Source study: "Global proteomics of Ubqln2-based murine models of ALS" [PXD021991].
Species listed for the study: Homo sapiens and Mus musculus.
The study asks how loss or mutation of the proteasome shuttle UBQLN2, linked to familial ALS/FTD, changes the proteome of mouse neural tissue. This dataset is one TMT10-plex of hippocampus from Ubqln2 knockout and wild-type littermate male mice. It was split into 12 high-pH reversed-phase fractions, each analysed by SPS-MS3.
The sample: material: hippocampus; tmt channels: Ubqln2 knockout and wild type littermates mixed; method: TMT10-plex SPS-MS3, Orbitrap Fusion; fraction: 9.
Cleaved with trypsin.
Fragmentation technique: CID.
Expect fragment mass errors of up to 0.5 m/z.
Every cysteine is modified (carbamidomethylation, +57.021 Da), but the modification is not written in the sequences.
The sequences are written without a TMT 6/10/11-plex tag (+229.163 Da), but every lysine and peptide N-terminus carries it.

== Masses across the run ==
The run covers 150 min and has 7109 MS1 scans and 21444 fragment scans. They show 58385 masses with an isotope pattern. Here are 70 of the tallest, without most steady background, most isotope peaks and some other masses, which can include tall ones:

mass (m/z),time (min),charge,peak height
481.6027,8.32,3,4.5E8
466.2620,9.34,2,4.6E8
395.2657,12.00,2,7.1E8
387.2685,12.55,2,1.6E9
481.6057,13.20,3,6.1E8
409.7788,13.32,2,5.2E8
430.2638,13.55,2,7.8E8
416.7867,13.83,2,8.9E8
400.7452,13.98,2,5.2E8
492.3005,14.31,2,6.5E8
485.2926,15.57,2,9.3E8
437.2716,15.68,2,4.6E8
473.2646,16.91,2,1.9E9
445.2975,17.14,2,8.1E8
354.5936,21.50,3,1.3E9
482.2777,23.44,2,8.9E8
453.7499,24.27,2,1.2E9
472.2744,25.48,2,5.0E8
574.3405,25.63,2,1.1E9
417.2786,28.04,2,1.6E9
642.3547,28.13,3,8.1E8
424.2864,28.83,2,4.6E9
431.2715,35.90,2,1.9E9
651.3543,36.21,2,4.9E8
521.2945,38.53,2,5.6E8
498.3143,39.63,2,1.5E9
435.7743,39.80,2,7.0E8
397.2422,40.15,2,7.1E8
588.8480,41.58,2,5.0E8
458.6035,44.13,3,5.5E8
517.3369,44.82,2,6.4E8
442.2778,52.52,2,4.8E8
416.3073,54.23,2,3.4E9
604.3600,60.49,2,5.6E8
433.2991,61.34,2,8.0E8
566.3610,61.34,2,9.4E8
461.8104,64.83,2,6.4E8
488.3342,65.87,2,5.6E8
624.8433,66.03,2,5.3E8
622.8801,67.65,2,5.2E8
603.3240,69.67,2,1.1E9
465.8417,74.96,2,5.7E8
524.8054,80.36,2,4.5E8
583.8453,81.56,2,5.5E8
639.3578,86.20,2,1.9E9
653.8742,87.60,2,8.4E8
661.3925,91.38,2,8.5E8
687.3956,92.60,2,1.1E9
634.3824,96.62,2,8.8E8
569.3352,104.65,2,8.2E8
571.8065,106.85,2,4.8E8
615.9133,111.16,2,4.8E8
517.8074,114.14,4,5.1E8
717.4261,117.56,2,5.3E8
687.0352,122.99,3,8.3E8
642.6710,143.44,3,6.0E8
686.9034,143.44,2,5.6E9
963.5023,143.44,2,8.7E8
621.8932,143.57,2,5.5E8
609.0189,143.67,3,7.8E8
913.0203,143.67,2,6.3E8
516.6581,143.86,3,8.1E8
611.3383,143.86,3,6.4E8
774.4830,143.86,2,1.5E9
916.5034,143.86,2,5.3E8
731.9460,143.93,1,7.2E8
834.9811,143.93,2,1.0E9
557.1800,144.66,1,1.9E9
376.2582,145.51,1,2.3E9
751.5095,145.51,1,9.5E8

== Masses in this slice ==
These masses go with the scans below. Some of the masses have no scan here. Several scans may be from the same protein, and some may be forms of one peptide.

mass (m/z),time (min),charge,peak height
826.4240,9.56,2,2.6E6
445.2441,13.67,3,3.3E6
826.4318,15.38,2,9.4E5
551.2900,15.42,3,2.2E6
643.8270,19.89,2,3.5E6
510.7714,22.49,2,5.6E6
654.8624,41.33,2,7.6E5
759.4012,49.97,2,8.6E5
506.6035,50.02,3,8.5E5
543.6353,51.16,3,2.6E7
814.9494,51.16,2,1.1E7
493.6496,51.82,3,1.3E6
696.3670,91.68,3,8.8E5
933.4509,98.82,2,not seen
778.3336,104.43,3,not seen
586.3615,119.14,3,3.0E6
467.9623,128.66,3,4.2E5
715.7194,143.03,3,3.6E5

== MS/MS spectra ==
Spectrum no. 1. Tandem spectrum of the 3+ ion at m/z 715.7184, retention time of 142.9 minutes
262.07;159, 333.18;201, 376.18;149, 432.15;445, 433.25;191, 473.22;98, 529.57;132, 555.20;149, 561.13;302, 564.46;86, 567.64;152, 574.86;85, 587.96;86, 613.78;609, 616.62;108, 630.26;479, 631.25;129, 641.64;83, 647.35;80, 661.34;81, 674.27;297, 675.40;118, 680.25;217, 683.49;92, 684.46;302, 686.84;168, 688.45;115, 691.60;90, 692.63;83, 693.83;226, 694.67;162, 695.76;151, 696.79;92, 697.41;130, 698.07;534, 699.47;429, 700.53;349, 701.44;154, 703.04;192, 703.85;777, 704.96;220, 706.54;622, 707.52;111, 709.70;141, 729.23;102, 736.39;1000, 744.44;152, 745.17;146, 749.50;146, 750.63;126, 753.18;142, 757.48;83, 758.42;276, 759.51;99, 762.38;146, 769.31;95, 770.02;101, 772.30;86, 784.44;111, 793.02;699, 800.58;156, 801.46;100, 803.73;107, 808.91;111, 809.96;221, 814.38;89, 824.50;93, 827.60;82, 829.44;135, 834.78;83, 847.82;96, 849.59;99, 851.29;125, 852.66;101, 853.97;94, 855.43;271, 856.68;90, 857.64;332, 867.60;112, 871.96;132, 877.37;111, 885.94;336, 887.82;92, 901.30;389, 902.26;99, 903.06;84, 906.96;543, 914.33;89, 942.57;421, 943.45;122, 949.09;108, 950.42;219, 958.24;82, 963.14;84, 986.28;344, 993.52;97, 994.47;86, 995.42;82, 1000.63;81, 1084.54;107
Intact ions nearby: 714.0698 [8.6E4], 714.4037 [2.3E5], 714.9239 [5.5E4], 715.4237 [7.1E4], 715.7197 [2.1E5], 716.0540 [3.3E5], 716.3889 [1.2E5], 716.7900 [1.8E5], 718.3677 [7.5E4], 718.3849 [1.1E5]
Peak labels: 262.07 (y2) | 432.15 (y4) | 561.13 (y5) | 587.96 (y11++) | 613.78 (b10-H2O++) | 630.26 (b4) | 631.25 (b4 M+1) | 661.34 (y12++) | 674.27 (y6) | 675.40 (y6 M+1) | 736.39 (b12++) | 758.42 (y14++) | 793.02 (b13++) | 808.91 (y15++) | 857.64 (b14++) | 885.94 (b15++) | 901.30 (y8) | 902.26 (y8 M+1) | 942.57 (b16++) | 986.28 (b17++)
Best match: AVETPPM(ox)SSVNLLEGLSR (99%)

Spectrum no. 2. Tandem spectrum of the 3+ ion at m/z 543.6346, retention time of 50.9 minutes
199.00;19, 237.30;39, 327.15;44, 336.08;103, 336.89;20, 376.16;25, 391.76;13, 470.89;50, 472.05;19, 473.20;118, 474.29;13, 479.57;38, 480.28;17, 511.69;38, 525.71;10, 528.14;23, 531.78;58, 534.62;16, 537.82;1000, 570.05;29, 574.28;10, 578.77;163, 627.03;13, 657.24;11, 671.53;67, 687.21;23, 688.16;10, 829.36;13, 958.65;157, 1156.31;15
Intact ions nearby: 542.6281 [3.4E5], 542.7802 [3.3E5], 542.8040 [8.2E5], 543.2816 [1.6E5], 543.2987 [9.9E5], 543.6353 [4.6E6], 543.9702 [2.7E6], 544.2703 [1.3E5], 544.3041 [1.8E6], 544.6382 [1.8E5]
Peak labels: 237.30 (y2++) | 336.08 (y4++) | 376.16 (y1) | 470.89 (b7-H2O++) | 473.20 (y2) | 474.29 (y2 M+1) | 479.57 (b7++) | 528.14 (b8++) | 537.82 (prec-H2O+++) | 574.28 (y3) | 578.77 (b9++) | 657.24 (b4) | 671.53 (y4) | 829.36 (b6) | 958.65 (b7)
Best match: LEGQGDEPTPK (99%)

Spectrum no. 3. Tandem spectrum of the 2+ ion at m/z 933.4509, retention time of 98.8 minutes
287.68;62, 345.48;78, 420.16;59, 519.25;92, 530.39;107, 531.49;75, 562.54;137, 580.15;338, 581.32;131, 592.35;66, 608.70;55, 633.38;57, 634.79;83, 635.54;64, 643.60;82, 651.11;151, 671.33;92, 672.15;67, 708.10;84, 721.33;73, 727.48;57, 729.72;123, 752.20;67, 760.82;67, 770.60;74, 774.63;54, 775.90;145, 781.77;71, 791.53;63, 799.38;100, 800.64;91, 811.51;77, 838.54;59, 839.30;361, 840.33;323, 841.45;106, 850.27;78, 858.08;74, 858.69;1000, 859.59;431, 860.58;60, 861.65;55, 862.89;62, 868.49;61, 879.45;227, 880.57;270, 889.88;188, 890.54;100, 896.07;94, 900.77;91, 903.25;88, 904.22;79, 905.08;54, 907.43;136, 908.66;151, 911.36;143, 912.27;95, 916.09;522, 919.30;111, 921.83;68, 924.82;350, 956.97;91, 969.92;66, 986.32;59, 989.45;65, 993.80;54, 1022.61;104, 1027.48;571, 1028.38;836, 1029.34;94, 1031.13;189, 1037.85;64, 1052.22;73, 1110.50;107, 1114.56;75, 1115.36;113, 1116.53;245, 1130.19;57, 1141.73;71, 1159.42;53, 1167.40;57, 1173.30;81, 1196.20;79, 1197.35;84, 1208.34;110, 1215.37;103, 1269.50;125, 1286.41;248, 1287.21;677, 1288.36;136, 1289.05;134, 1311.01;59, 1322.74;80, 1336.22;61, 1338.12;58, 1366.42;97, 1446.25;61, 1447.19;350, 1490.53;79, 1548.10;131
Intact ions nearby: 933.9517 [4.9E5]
Peak labels: 420.16 (y3) | 530.39 (a4) | 580.15 (y4) | 581.32 (y4 M+1) | 651.11 (y5) | 671.33 (b5) | 752.20 (y6) | 799.38 (b6) | 839.30 (y7) | 911.36 (b7-NH3) | 912.27 (b7-NH3 M+1) | 1027.48 (b8) | 1114.56 (b9) | 1269.50 (b11-NH3) | 1286.41 (b11)
Best match: AAEGIQEVSTACTWN (99%)

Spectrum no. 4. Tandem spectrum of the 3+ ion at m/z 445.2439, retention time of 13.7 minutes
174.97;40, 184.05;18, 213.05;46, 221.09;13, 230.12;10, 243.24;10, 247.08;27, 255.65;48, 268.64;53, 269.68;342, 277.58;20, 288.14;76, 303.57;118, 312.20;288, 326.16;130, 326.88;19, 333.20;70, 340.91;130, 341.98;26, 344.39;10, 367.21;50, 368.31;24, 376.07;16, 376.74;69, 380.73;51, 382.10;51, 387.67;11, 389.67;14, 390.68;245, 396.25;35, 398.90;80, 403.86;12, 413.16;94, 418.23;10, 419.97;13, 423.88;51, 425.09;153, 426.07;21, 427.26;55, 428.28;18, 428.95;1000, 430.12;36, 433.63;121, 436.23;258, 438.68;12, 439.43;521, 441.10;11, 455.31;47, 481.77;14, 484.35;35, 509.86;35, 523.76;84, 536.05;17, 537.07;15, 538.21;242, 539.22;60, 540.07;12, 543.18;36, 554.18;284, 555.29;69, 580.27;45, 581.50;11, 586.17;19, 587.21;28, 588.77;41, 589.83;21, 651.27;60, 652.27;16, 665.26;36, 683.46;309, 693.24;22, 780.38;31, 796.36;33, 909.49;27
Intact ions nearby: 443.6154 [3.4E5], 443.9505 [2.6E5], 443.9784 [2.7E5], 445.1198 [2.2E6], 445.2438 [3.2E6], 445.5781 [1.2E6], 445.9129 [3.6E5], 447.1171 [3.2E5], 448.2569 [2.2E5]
Peak labels: 174.97 (y1) | 269.68 (b3++) | 288.14 (y2) | 326.16 (b4++) | 367.21 (b1) | 390.68 (b5++) | 396.25 (a2) | 425.09 (y3) | 426.07 (y3 M+1) | 439.43 (prec-H2O+++) | 455.31 (b6++) | 484.35 (y8++) | 523.76 (b7++) | 538.21 (b3) | 539.22 (b3 M+1) | 554.18 (y4) | 555.29 (y4 M+1) | 580.27 (b8++) | 651.27 (b4) | 652.27 (b4 M+1) | 665.26 (y5-H2O) | 683.46 (y5) | 780.38 (b5) | 796.36 (y6) | 909.49 (b6)
Best match: HGNIEEHLR (99%)

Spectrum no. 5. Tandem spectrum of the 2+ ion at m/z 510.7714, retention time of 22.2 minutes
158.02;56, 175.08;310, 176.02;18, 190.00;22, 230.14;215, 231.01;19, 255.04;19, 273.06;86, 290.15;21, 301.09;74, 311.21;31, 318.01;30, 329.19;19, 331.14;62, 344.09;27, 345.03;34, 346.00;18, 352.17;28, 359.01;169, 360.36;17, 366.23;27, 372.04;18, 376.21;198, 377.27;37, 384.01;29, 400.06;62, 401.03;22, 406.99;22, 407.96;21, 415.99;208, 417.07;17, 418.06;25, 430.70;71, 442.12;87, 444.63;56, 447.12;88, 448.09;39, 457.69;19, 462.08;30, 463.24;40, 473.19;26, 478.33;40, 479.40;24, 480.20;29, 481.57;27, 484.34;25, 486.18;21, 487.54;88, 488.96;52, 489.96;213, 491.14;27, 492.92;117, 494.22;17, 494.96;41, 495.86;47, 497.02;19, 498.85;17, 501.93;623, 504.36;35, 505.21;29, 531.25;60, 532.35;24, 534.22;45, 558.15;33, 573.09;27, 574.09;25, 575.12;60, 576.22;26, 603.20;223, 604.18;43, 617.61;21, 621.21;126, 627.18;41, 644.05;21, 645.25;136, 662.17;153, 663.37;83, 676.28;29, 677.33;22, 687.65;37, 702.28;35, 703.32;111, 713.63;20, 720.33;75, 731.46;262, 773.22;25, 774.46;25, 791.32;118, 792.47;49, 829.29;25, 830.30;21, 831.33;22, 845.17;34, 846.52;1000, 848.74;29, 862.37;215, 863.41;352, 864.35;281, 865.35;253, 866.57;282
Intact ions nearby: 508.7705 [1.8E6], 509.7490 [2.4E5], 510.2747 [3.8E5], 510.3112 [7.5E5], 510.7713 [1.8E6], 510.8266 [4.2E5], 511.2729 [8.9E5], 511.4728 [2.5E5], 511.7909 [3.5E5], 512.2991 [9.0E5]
Peak labels: 175.08 (y1) | 331.14 (a1) | 345.03 (y3) | 359.01 (b1) | 442.12 (y4-H2O) | 462.08 (a2) | 489.96 (b2) | 491.14 (b2 M+1) | 501.93 (prec-H2O++) | 531.25 (y5) | 532.35 (y5 M+1) | 645.25 (y6-NH3) | 662.17 (y6) | 676.28 (b4) | 846.52 (b6)
Best match: EMADGLR (25%); else something unlisted (75%)

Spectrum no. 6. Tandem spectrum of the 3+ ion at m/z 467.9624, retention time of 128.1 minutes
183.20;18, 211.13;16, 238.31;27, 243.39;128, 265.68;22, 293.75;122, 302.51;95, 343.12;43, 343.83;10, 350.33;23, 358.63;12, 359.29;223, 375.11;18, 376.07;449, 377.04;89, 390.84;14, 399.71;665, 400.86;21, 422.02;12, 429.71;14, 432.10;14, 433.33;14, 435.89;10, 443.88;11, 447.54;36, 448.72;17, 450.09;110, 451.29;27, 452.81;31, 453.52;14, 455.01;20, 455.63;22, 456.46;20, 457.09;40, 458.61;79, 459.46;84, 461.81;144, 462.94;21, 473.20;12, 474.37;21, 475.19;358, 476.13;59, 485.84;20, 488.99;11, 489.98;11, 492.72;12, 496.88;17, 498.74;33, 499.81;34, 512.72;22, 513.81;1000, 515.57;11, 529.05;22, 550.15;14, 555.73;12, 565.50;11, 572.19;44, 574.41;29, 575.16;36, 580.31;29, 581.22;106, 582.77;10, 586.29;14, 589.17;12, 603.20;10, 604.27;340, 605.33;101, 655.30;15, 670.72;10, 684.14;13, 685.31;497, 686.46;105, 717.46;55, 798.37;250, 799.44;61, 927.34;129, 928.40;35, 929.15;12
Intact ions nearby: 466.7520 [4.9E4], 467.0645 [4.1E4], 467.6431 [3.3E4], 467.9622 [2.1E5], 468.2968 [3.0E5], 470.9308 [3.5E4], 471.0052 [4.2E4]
Peak labels: 302.51 (y3++) | 359.29 (y4++) | 376.07 (y1) | 377.04 (y1 M+1) | 399.71 (b5++) | 457.09 (b2) | 461.81 (prec-H2O+++) | 475.19 (y2) | 476.13 (y2 M+1) | 513.81 (b7++) | 572.19 (b3) | 604.27 (y3) | 605.33 (y3 M+1) | 685.31 (b4) | 686.46 (b4 M+1) | 717.46 (y4) | 798.37 (b5) | 799.44 (b5 M+1) | 927.34 (b6)
Best match: INDIIEVK (99%)

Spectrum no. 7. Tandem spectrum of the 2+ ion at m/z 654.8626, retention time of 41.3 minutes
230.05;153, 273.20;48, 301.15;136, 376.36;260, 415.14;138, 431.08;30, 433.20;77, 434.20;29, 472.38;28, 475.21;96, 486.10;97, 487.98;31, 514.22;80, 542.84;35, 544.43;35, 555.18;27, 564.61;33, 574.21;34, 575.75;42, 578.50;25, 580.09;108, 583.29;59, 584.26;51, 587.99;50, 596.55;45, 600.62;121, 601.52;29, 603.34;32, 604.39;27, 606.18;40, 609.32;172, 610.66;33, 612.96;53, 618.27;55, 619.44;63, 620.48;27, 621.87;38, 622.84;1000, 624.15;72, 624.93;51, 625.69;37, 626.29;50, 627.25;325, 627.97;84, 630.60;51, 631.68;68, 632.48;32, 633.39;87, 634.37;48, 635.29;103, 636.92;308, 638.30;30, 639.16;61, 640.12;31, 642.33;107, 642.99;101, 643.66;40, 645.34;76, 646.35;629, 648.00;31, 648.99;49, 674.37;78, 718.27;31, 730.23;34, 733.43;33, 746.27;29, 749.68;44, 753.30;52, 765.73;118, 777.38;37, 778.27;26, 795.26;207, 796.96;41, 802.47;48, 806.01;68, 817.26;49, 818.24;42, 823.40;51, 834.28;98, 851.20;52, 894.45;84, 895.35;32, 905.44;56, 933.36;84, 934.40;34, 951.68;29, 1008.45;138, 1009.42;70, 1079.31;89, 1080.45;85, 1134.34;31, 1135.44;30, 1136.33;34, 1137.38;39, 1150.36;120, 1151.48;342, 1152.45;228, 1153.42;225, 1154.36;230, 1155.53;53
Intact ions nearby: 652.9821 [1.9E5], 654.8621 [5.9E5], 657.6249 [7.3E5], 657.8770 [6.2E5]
Peak labels: 273.20 (a1) | 301.15 (b1) | 376.36 (y1) | 415.14 (b2) | 475.21 (y2) | 486.10 (a3) | 514.22 (b3) | 618.27 (y3-NH3) | 635.29 (y3) | 674.37 (b4) | 795.26 (y4) | 817.26 (b5-NH3) | 834.28 (b5) | 894.45 (y5) | 895.35 (y5 M+1) | 933.36 (b6) | 934.40 (b6 M+1) | 1008.45 (y6) | 1009.42 (y6 M+1)
Best match: ANVCCVK (99%)

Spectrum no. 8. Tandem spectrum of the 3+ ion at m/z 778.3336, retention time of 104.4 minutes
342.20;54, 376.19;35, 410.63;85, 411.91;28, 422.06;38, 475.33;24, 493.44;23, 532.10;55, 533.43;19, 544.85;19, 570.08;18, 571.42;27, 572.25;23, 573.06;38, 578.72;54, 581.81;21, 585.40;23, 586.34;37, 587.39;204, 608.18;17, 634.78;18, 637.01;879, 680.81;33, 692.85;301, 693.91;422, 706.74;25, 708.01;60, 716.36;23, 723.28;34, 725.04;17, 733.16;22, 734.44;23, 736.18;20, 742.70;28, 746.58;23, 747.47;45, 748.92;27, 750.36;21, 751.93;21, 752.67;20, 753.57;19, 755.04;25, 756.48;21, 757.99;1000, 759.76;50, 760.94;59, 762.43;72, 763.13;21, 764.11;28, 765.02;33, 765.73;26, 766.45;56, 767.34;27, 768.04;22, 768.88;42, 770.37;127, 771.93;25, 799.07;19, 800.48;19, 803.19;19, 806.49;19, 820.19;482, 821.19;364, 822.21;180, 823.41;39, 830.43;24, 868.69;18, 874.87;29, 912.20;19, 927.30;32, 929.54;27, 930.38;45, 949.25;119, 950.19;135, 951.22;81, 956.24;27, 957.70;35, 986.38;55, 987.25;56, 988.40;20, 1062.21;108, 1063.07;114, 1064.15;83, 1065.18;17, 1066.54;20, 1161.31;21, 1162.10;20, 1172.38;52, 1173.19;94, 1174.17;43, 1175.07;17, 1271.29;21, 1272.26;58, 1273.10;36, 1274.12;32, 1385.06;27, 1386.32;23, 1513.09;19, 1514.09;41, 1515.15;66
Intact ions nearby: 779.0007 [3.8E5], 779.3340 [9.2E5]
Peak labels: 410.63 (y7++) | 422.06 (y3) | 637.01 (b3) | 692.85 (b9++) | 693.91 (y12-H2O++) | 723.28 (y6) | 820.19 (y7) | 949.25 (y8) | 986.38 (b6) | 1062.21 (y9) | 1161.31 (y10) | 1172.38 (b7) | 1271.29 (b8)
Best match: CSCYEGWVLEPDGESCR (99%)

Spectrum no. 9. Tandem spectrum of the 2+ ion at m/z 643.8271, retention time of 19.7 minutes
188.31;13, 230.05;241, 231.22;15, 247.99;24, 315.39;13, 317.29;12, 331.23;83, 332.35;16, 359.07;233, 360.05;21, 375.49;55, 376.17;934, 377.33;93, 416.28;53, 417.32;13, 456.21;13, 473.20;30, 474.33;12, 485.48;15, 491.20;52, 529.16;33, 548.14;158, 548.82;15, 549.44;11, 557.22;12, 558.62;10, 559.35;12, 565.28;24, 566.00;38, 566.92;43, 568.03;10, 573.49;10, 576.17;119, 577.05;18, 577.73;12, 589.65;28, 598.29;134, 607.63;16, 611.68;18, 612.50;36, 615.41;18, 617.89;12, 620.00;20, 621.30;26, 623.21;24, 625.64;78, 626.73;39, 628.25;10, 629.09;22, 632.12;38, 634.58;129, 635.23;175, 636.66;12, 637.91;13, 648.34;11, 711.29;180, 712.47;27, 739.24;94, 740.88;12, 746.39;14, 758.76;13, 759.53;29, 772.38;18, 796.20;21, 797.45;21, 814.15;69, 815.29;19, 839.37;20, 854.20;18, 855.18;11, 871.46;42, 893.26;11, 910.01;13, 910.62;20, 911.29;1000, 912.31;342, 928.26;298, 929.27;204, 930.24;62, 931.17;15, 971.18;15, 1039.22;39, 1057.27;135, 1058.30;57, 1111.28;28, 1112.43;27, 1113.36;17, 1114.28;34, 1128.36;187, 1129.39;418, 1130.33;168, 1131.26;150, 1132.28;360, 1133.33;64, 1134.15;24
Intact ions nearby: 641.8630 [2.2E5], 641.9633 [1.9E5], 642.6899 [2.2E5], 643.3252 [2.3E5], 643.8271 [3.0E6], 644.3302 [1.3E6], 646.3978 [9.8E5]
Peak labels: 331.23 (a1) | 359.07 (b1) | 360.05 (b1 M+1) | 376.17 (y1) | 377.33 (y1 M+1) | 416.28 (b2) | 417.32 (b2 M+1) | 473.20 (y2-H2O) | 474.33 (y2-H2O M+1) | 491.20 (y2) | 548.14 (a3 or y3) | 576.17 (b3) | 577.05 (b3 M+1) | 634.58 (prec-H2O++) | 711.29 (y4) | 712.47 (y4 M+1) | 739.24 (b4) | 796.20 (b5) | 871.46 (y5) | 911.29 (b6) | 912.31 (b6 M+1) | 928.26 (y6) | 929.27 (y6 M+1)
Best match: EGCYGDK (99%)

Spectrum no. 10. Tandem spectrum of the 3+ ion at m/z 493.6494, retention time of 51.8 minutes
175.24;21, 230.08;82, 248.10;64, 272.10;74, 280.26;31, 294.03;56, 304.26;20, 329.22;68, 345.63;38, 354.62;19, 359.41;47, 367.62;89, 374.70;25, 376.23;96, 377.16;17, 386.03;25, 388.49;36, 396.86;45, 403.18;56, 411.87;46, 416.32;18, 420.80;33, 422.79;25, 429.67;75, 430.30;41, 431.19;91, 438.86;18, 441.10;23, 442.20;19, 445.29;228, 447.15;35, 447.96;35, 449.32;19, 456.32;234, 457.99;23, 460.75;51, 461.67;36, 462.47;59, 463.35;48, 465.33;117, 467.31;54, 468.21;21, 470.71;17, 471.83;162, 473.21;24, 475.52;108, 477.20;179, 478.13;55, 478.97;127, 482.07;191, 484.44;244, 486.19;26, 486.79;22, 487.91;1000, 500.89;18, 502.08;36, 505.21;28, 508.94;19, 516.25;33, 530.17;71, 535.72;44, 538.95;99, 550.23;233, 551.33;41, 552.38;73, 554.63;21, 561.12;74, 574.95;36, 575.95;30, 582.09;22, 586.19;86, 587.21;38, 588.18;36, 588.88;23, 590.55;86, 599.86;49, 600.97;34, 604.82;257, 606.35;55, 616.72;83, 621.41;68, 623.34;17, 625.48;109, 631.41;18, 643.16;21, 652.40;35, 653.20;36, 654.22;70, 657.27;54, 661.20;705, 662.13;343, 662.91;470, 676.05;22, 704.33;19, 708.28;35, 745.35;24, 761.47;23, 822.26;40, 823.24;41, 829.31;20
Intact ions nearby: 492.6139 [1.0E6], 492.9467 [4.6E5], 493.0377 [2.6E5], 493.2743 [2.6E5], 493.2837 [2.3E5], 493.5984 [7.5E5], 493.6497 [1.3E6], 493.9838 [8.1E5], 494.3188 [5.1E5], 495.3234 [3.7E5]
Peak labels: 376.23 (y1) | 377.16 (y1 M+1) | 445.29 (b4++) | 477.20 (y2) | 478.13 (y2 M+1) | 487.91 (prec-H2O+++) | 590.55 (y3) | 761.47 (y5)
Best match: KMGNITK (95%)

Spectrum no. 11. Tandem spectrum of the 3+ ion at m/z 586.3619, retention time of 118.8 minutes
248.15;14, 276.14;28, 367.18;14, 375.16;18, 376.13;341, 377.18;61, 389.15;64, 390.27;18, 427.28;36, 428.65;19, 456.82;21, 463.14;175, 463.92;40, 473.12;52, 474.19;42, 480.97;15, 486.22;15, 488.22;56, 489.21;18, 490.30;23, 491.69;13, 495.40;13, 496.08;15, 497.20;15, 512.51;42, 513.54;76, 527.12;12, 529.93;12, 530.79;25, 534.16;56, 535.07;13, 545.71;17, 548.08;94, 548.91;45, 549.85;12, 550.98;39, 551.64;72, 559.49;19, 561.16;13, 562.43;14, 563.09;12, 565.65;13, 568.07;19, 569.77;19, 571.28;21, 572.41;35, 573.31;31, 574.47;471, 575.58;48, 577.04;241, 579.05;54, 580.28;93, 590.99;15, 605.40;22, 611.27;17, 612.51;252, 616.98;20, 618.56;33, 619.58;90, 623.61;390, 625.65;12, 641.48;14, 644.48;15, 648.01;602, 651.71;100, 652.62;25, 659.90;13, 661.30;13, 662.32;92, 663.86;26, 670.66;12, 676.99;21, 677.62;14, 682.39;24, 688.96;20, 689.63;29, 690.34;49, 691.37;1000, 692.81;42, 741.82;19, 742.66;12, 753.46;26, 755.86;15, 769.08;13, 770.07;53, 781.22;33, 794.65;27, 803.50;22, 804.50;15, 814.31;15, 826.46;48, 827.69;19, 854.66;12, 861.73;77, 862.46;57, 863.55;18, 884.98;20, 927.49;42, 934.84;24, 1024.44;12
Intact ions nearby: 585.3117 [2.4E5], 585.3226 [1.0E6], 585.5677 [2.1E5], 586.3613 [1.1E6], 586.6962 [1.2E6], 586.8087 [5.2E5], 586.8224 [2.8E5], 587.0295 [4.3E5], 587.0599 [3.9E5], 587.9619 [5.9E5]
Peak labels: 376.13 (y1) | 377.18 (y1 M+1) | 463.14 (y2) | 534.16 (y3) | 535.07 (y3 M+1) | 548.08 (b11++) | 577.04 (b12++) | 580.28 (prec-H2O+++) | 605.40 (y4) | 612.51 (b13++) | 648.01 (b14++) | 662.32 (y5) | 691.37 (b15++)
Best match: ALVGGAVGGLAGAASK (90%)

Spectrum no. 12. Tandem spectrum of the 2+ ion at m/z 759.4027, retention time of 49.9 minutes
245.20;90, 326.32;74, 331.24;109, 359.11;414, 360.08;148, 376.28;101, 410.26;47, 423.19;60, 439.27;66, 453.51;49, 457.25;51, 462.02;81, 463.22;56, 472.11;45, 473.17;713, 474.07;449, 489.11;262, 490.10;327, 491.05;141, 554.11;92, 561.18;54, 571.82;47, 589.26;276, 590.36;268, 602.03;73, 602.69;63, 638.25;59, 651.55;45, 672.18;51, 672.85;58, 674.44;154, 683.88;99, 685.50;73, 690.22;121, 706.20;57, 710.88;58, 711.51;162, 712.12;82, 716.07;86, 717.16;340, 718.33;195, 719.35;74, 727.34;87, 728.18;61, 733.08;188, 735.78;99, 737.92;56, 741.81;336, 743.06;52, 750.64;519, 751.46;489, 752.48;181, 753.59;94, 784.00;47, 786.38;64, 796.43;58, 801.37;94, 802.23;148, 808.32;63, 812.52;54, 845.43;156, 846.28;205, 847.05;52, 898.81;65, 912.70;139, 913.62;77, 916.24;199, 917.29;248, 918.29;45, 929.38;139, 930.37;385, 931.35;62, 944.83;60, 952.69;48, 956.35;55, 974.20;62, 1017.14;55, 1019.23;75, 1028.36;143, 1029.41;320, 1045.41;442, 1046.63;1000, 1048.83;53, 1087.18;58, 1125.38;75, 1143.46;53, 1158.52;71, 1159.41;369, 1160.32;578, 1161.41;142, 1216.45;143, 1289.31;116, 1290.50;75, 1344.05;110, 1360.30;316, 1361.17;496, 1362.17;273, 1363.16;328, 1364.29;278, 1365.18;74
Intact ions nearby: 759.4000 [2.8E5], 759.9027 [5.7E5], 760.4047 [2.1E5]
Peak labels: 331.24 (a1) | 359.11 (b1) | 360.08 (y3) | 462.02 (a2) | 472.11 (b2-H2O) | 473.17 (y4) | 490.10 (b2) | 491.05 (b2 M+1) | 561.18 (a3) | 589.26 (b3) | 717.16 (b4) | 718.33 (b4 M+1) | 750.64 (prec-H2O++) | 801.37 (y7) | 845.43 (b5) | 916.24 (b6) | 929.38 (y8) | 1028.36 (y9 or b7-NH3) | 1045.41 (b7) | 1158.52 (b8) | 1159.41 (y10)
Best match: EMVQQAELGQR (99%)

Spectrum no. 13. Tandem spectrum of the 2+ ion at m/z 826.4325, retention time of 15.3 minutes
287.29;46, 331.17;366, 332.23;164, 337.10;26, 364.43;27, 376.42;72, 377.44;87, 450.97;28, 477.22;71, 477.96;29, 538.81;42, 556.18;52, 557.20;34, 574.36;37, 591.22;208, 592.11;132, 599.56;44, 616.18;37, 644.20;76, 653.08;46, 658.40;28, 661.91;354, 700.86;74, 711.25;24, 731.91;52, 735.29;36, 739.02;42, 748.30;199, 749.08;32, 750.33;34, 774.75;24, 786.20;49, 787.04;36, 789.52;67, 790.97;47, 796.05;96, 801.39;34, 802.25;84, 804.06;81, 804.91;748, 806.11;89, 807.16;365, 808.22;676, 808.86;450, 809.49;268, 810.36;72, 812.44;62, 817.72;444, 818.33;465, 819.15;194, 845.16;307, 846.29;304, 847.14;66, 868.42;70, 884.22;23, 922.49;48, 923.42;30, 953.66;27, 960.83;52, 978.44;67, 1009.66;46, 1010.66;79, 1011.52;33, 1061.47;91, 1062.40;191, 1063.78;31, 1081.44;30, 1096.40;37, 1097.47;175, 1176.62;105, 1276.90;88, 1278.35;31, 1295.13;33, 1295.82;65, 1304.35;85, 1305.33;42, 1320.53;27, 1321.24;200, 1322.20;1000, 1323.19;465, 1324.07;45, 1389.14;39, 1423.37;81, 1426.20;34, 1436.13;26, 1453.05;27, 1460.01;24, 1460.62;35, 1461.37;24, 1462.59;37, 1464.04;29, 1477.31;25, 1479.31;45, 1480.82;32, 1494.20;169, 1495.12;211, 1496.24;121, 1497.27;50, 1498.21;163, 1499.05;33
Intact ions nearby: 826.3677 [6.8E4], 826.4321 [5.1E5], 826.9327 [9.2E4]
Peak labels: 331.17 (b1) | 477.22 (y2) | 556.18 (b3) | 591.22 (y3) | 807.16 (y5) | 818.33 (prec-NH3++) | 845.16 (b6) | 1061.47 (b8) | 1096.40 (y8) | 1304.35 (y10-NH3) | 1305.33 (y10-NH3 M+1) | 1321.24 (y10)
Best match: TPQSSDSENTK (99%)

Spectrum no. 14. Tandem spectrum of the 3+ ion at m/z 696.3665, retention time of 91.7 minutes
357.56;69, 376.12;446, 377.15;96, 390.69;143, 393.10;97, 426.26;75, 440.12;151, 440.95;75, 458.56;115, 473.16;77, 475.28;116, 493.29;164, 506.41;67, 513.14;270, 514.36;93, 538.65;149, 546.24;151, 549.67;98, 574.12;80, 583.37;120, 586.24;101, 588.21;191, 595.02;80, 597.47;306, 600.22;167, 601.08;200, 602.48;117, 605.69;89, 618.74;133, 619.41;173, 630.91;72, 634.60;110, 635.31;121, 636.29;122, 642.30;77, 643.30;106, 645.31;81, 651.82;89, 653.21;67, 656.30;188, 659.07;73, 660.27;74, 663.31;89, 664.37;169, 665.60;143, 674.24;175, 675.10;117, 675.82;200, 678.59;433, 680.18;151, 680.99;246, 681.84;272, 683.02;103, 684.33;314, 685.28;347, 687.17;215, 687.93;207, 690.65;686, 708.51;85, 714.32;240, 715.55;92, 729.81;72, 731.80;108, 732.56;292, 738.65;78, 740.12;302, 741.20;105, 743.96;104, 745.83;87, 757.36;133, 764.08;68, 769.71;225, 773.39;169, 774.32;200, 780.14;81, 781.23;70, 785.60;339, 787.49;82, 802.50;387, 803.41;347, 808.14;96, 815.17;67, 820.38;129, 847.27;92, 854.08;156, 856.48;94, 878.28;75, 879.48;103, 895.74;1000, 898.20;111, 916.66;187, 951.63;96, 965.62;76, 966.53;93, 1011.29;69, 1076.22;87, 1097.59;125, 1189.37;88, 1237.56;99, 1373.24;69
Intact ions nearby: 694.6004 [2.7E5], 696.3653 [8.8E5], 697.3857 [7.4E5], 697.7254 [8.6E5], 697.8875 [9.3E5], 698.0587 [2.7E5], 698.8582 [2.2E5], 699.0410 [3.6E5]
Peak labels: 357.56 (y4++) | 376.12 (y1) | 377.15 (y1 M+1) | 458.56 (b7++) | 506.41 (y7++) | 513.14 (y2) | 538.65 (b8++) | 586.24 (y8++ or b9-H2O++) | 600.22 (y3) | 601.08 (b4) | 651.82 (b10++) | 660.27 (a5) | 678.59 (b11-H2O++) | 687.17 (b11++) | 690.65 (prec-H2O+++) | 714.32 (y4) | 743.96 (y11++) | 785.60 (y5) | 856.48 (b14++) | 1076.22 (b8) | 1189.37 (b9)
Best match: PGGCSDICLLANSHK (99%)

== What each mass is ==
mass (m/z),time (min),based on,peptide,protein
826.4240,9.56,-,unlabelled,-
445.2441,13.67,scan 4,HGNIEEHLR,Ppfia4
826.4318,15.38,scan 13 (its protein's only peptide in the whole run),TPQSSDSENTK,Cnnm2 (rests on one peptide)
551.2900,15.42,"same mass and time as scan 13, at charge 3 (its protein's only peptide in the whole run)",TPQSSDSENTK,Cnnm2 (rests on one peptide)
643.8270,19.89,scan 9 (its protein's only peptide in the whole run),EGCYGDK,Acan (rests on one peptide)
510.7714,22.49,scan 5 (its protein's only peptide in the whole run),EMADGLR (only a guess),"Msl3b, if the peptide is right (rests on one peptide)"
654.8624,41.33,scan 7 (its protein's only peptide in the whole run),ANVCCVK,Cop1 (rests on one peptide)
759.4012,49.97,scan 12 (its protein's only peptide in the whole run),EMVQQAELGQR,Hcn2 (rests on one peptide)
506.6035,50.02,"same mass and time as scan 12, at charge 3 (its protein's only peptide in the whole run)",EMVQQAELGQR,Hcn2 (rests on one peptide)
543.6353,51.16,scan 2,LEGQGDEPTPK,Sugt1
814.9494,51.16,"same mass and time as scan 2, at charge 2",LEGQGDEPTPK,Sugt1
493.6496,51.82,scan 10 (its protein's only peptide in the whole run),KMGNITK,Mtnd5 (rests on one peptide)
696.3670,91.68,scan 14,PGGCSDICLLANSHK,Lrp1
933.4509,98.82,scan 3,AAEGIQEVSTACTWN,Snta1
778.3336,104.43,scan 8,CSCYEGWVLEPDGESCR,Lrp1
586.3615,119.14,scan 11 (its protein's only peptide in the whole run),ALVGGAVGGLAGAASK,Vps13a (rests on one peptide)
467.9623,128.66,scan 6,INDIIEVK,Myo1d
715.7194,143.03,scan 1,AVETPPM(ox)SSVNLLEGLSR,Gapvd1

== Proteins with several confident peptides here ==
- Scans 8 and 14: 2 peptides of Prolow-density lipoprotein receptor-related protein 1 (Lrp1, Q91ZX7). These scans cover residues 487-501 and 1247-1263 of its 4545 residues.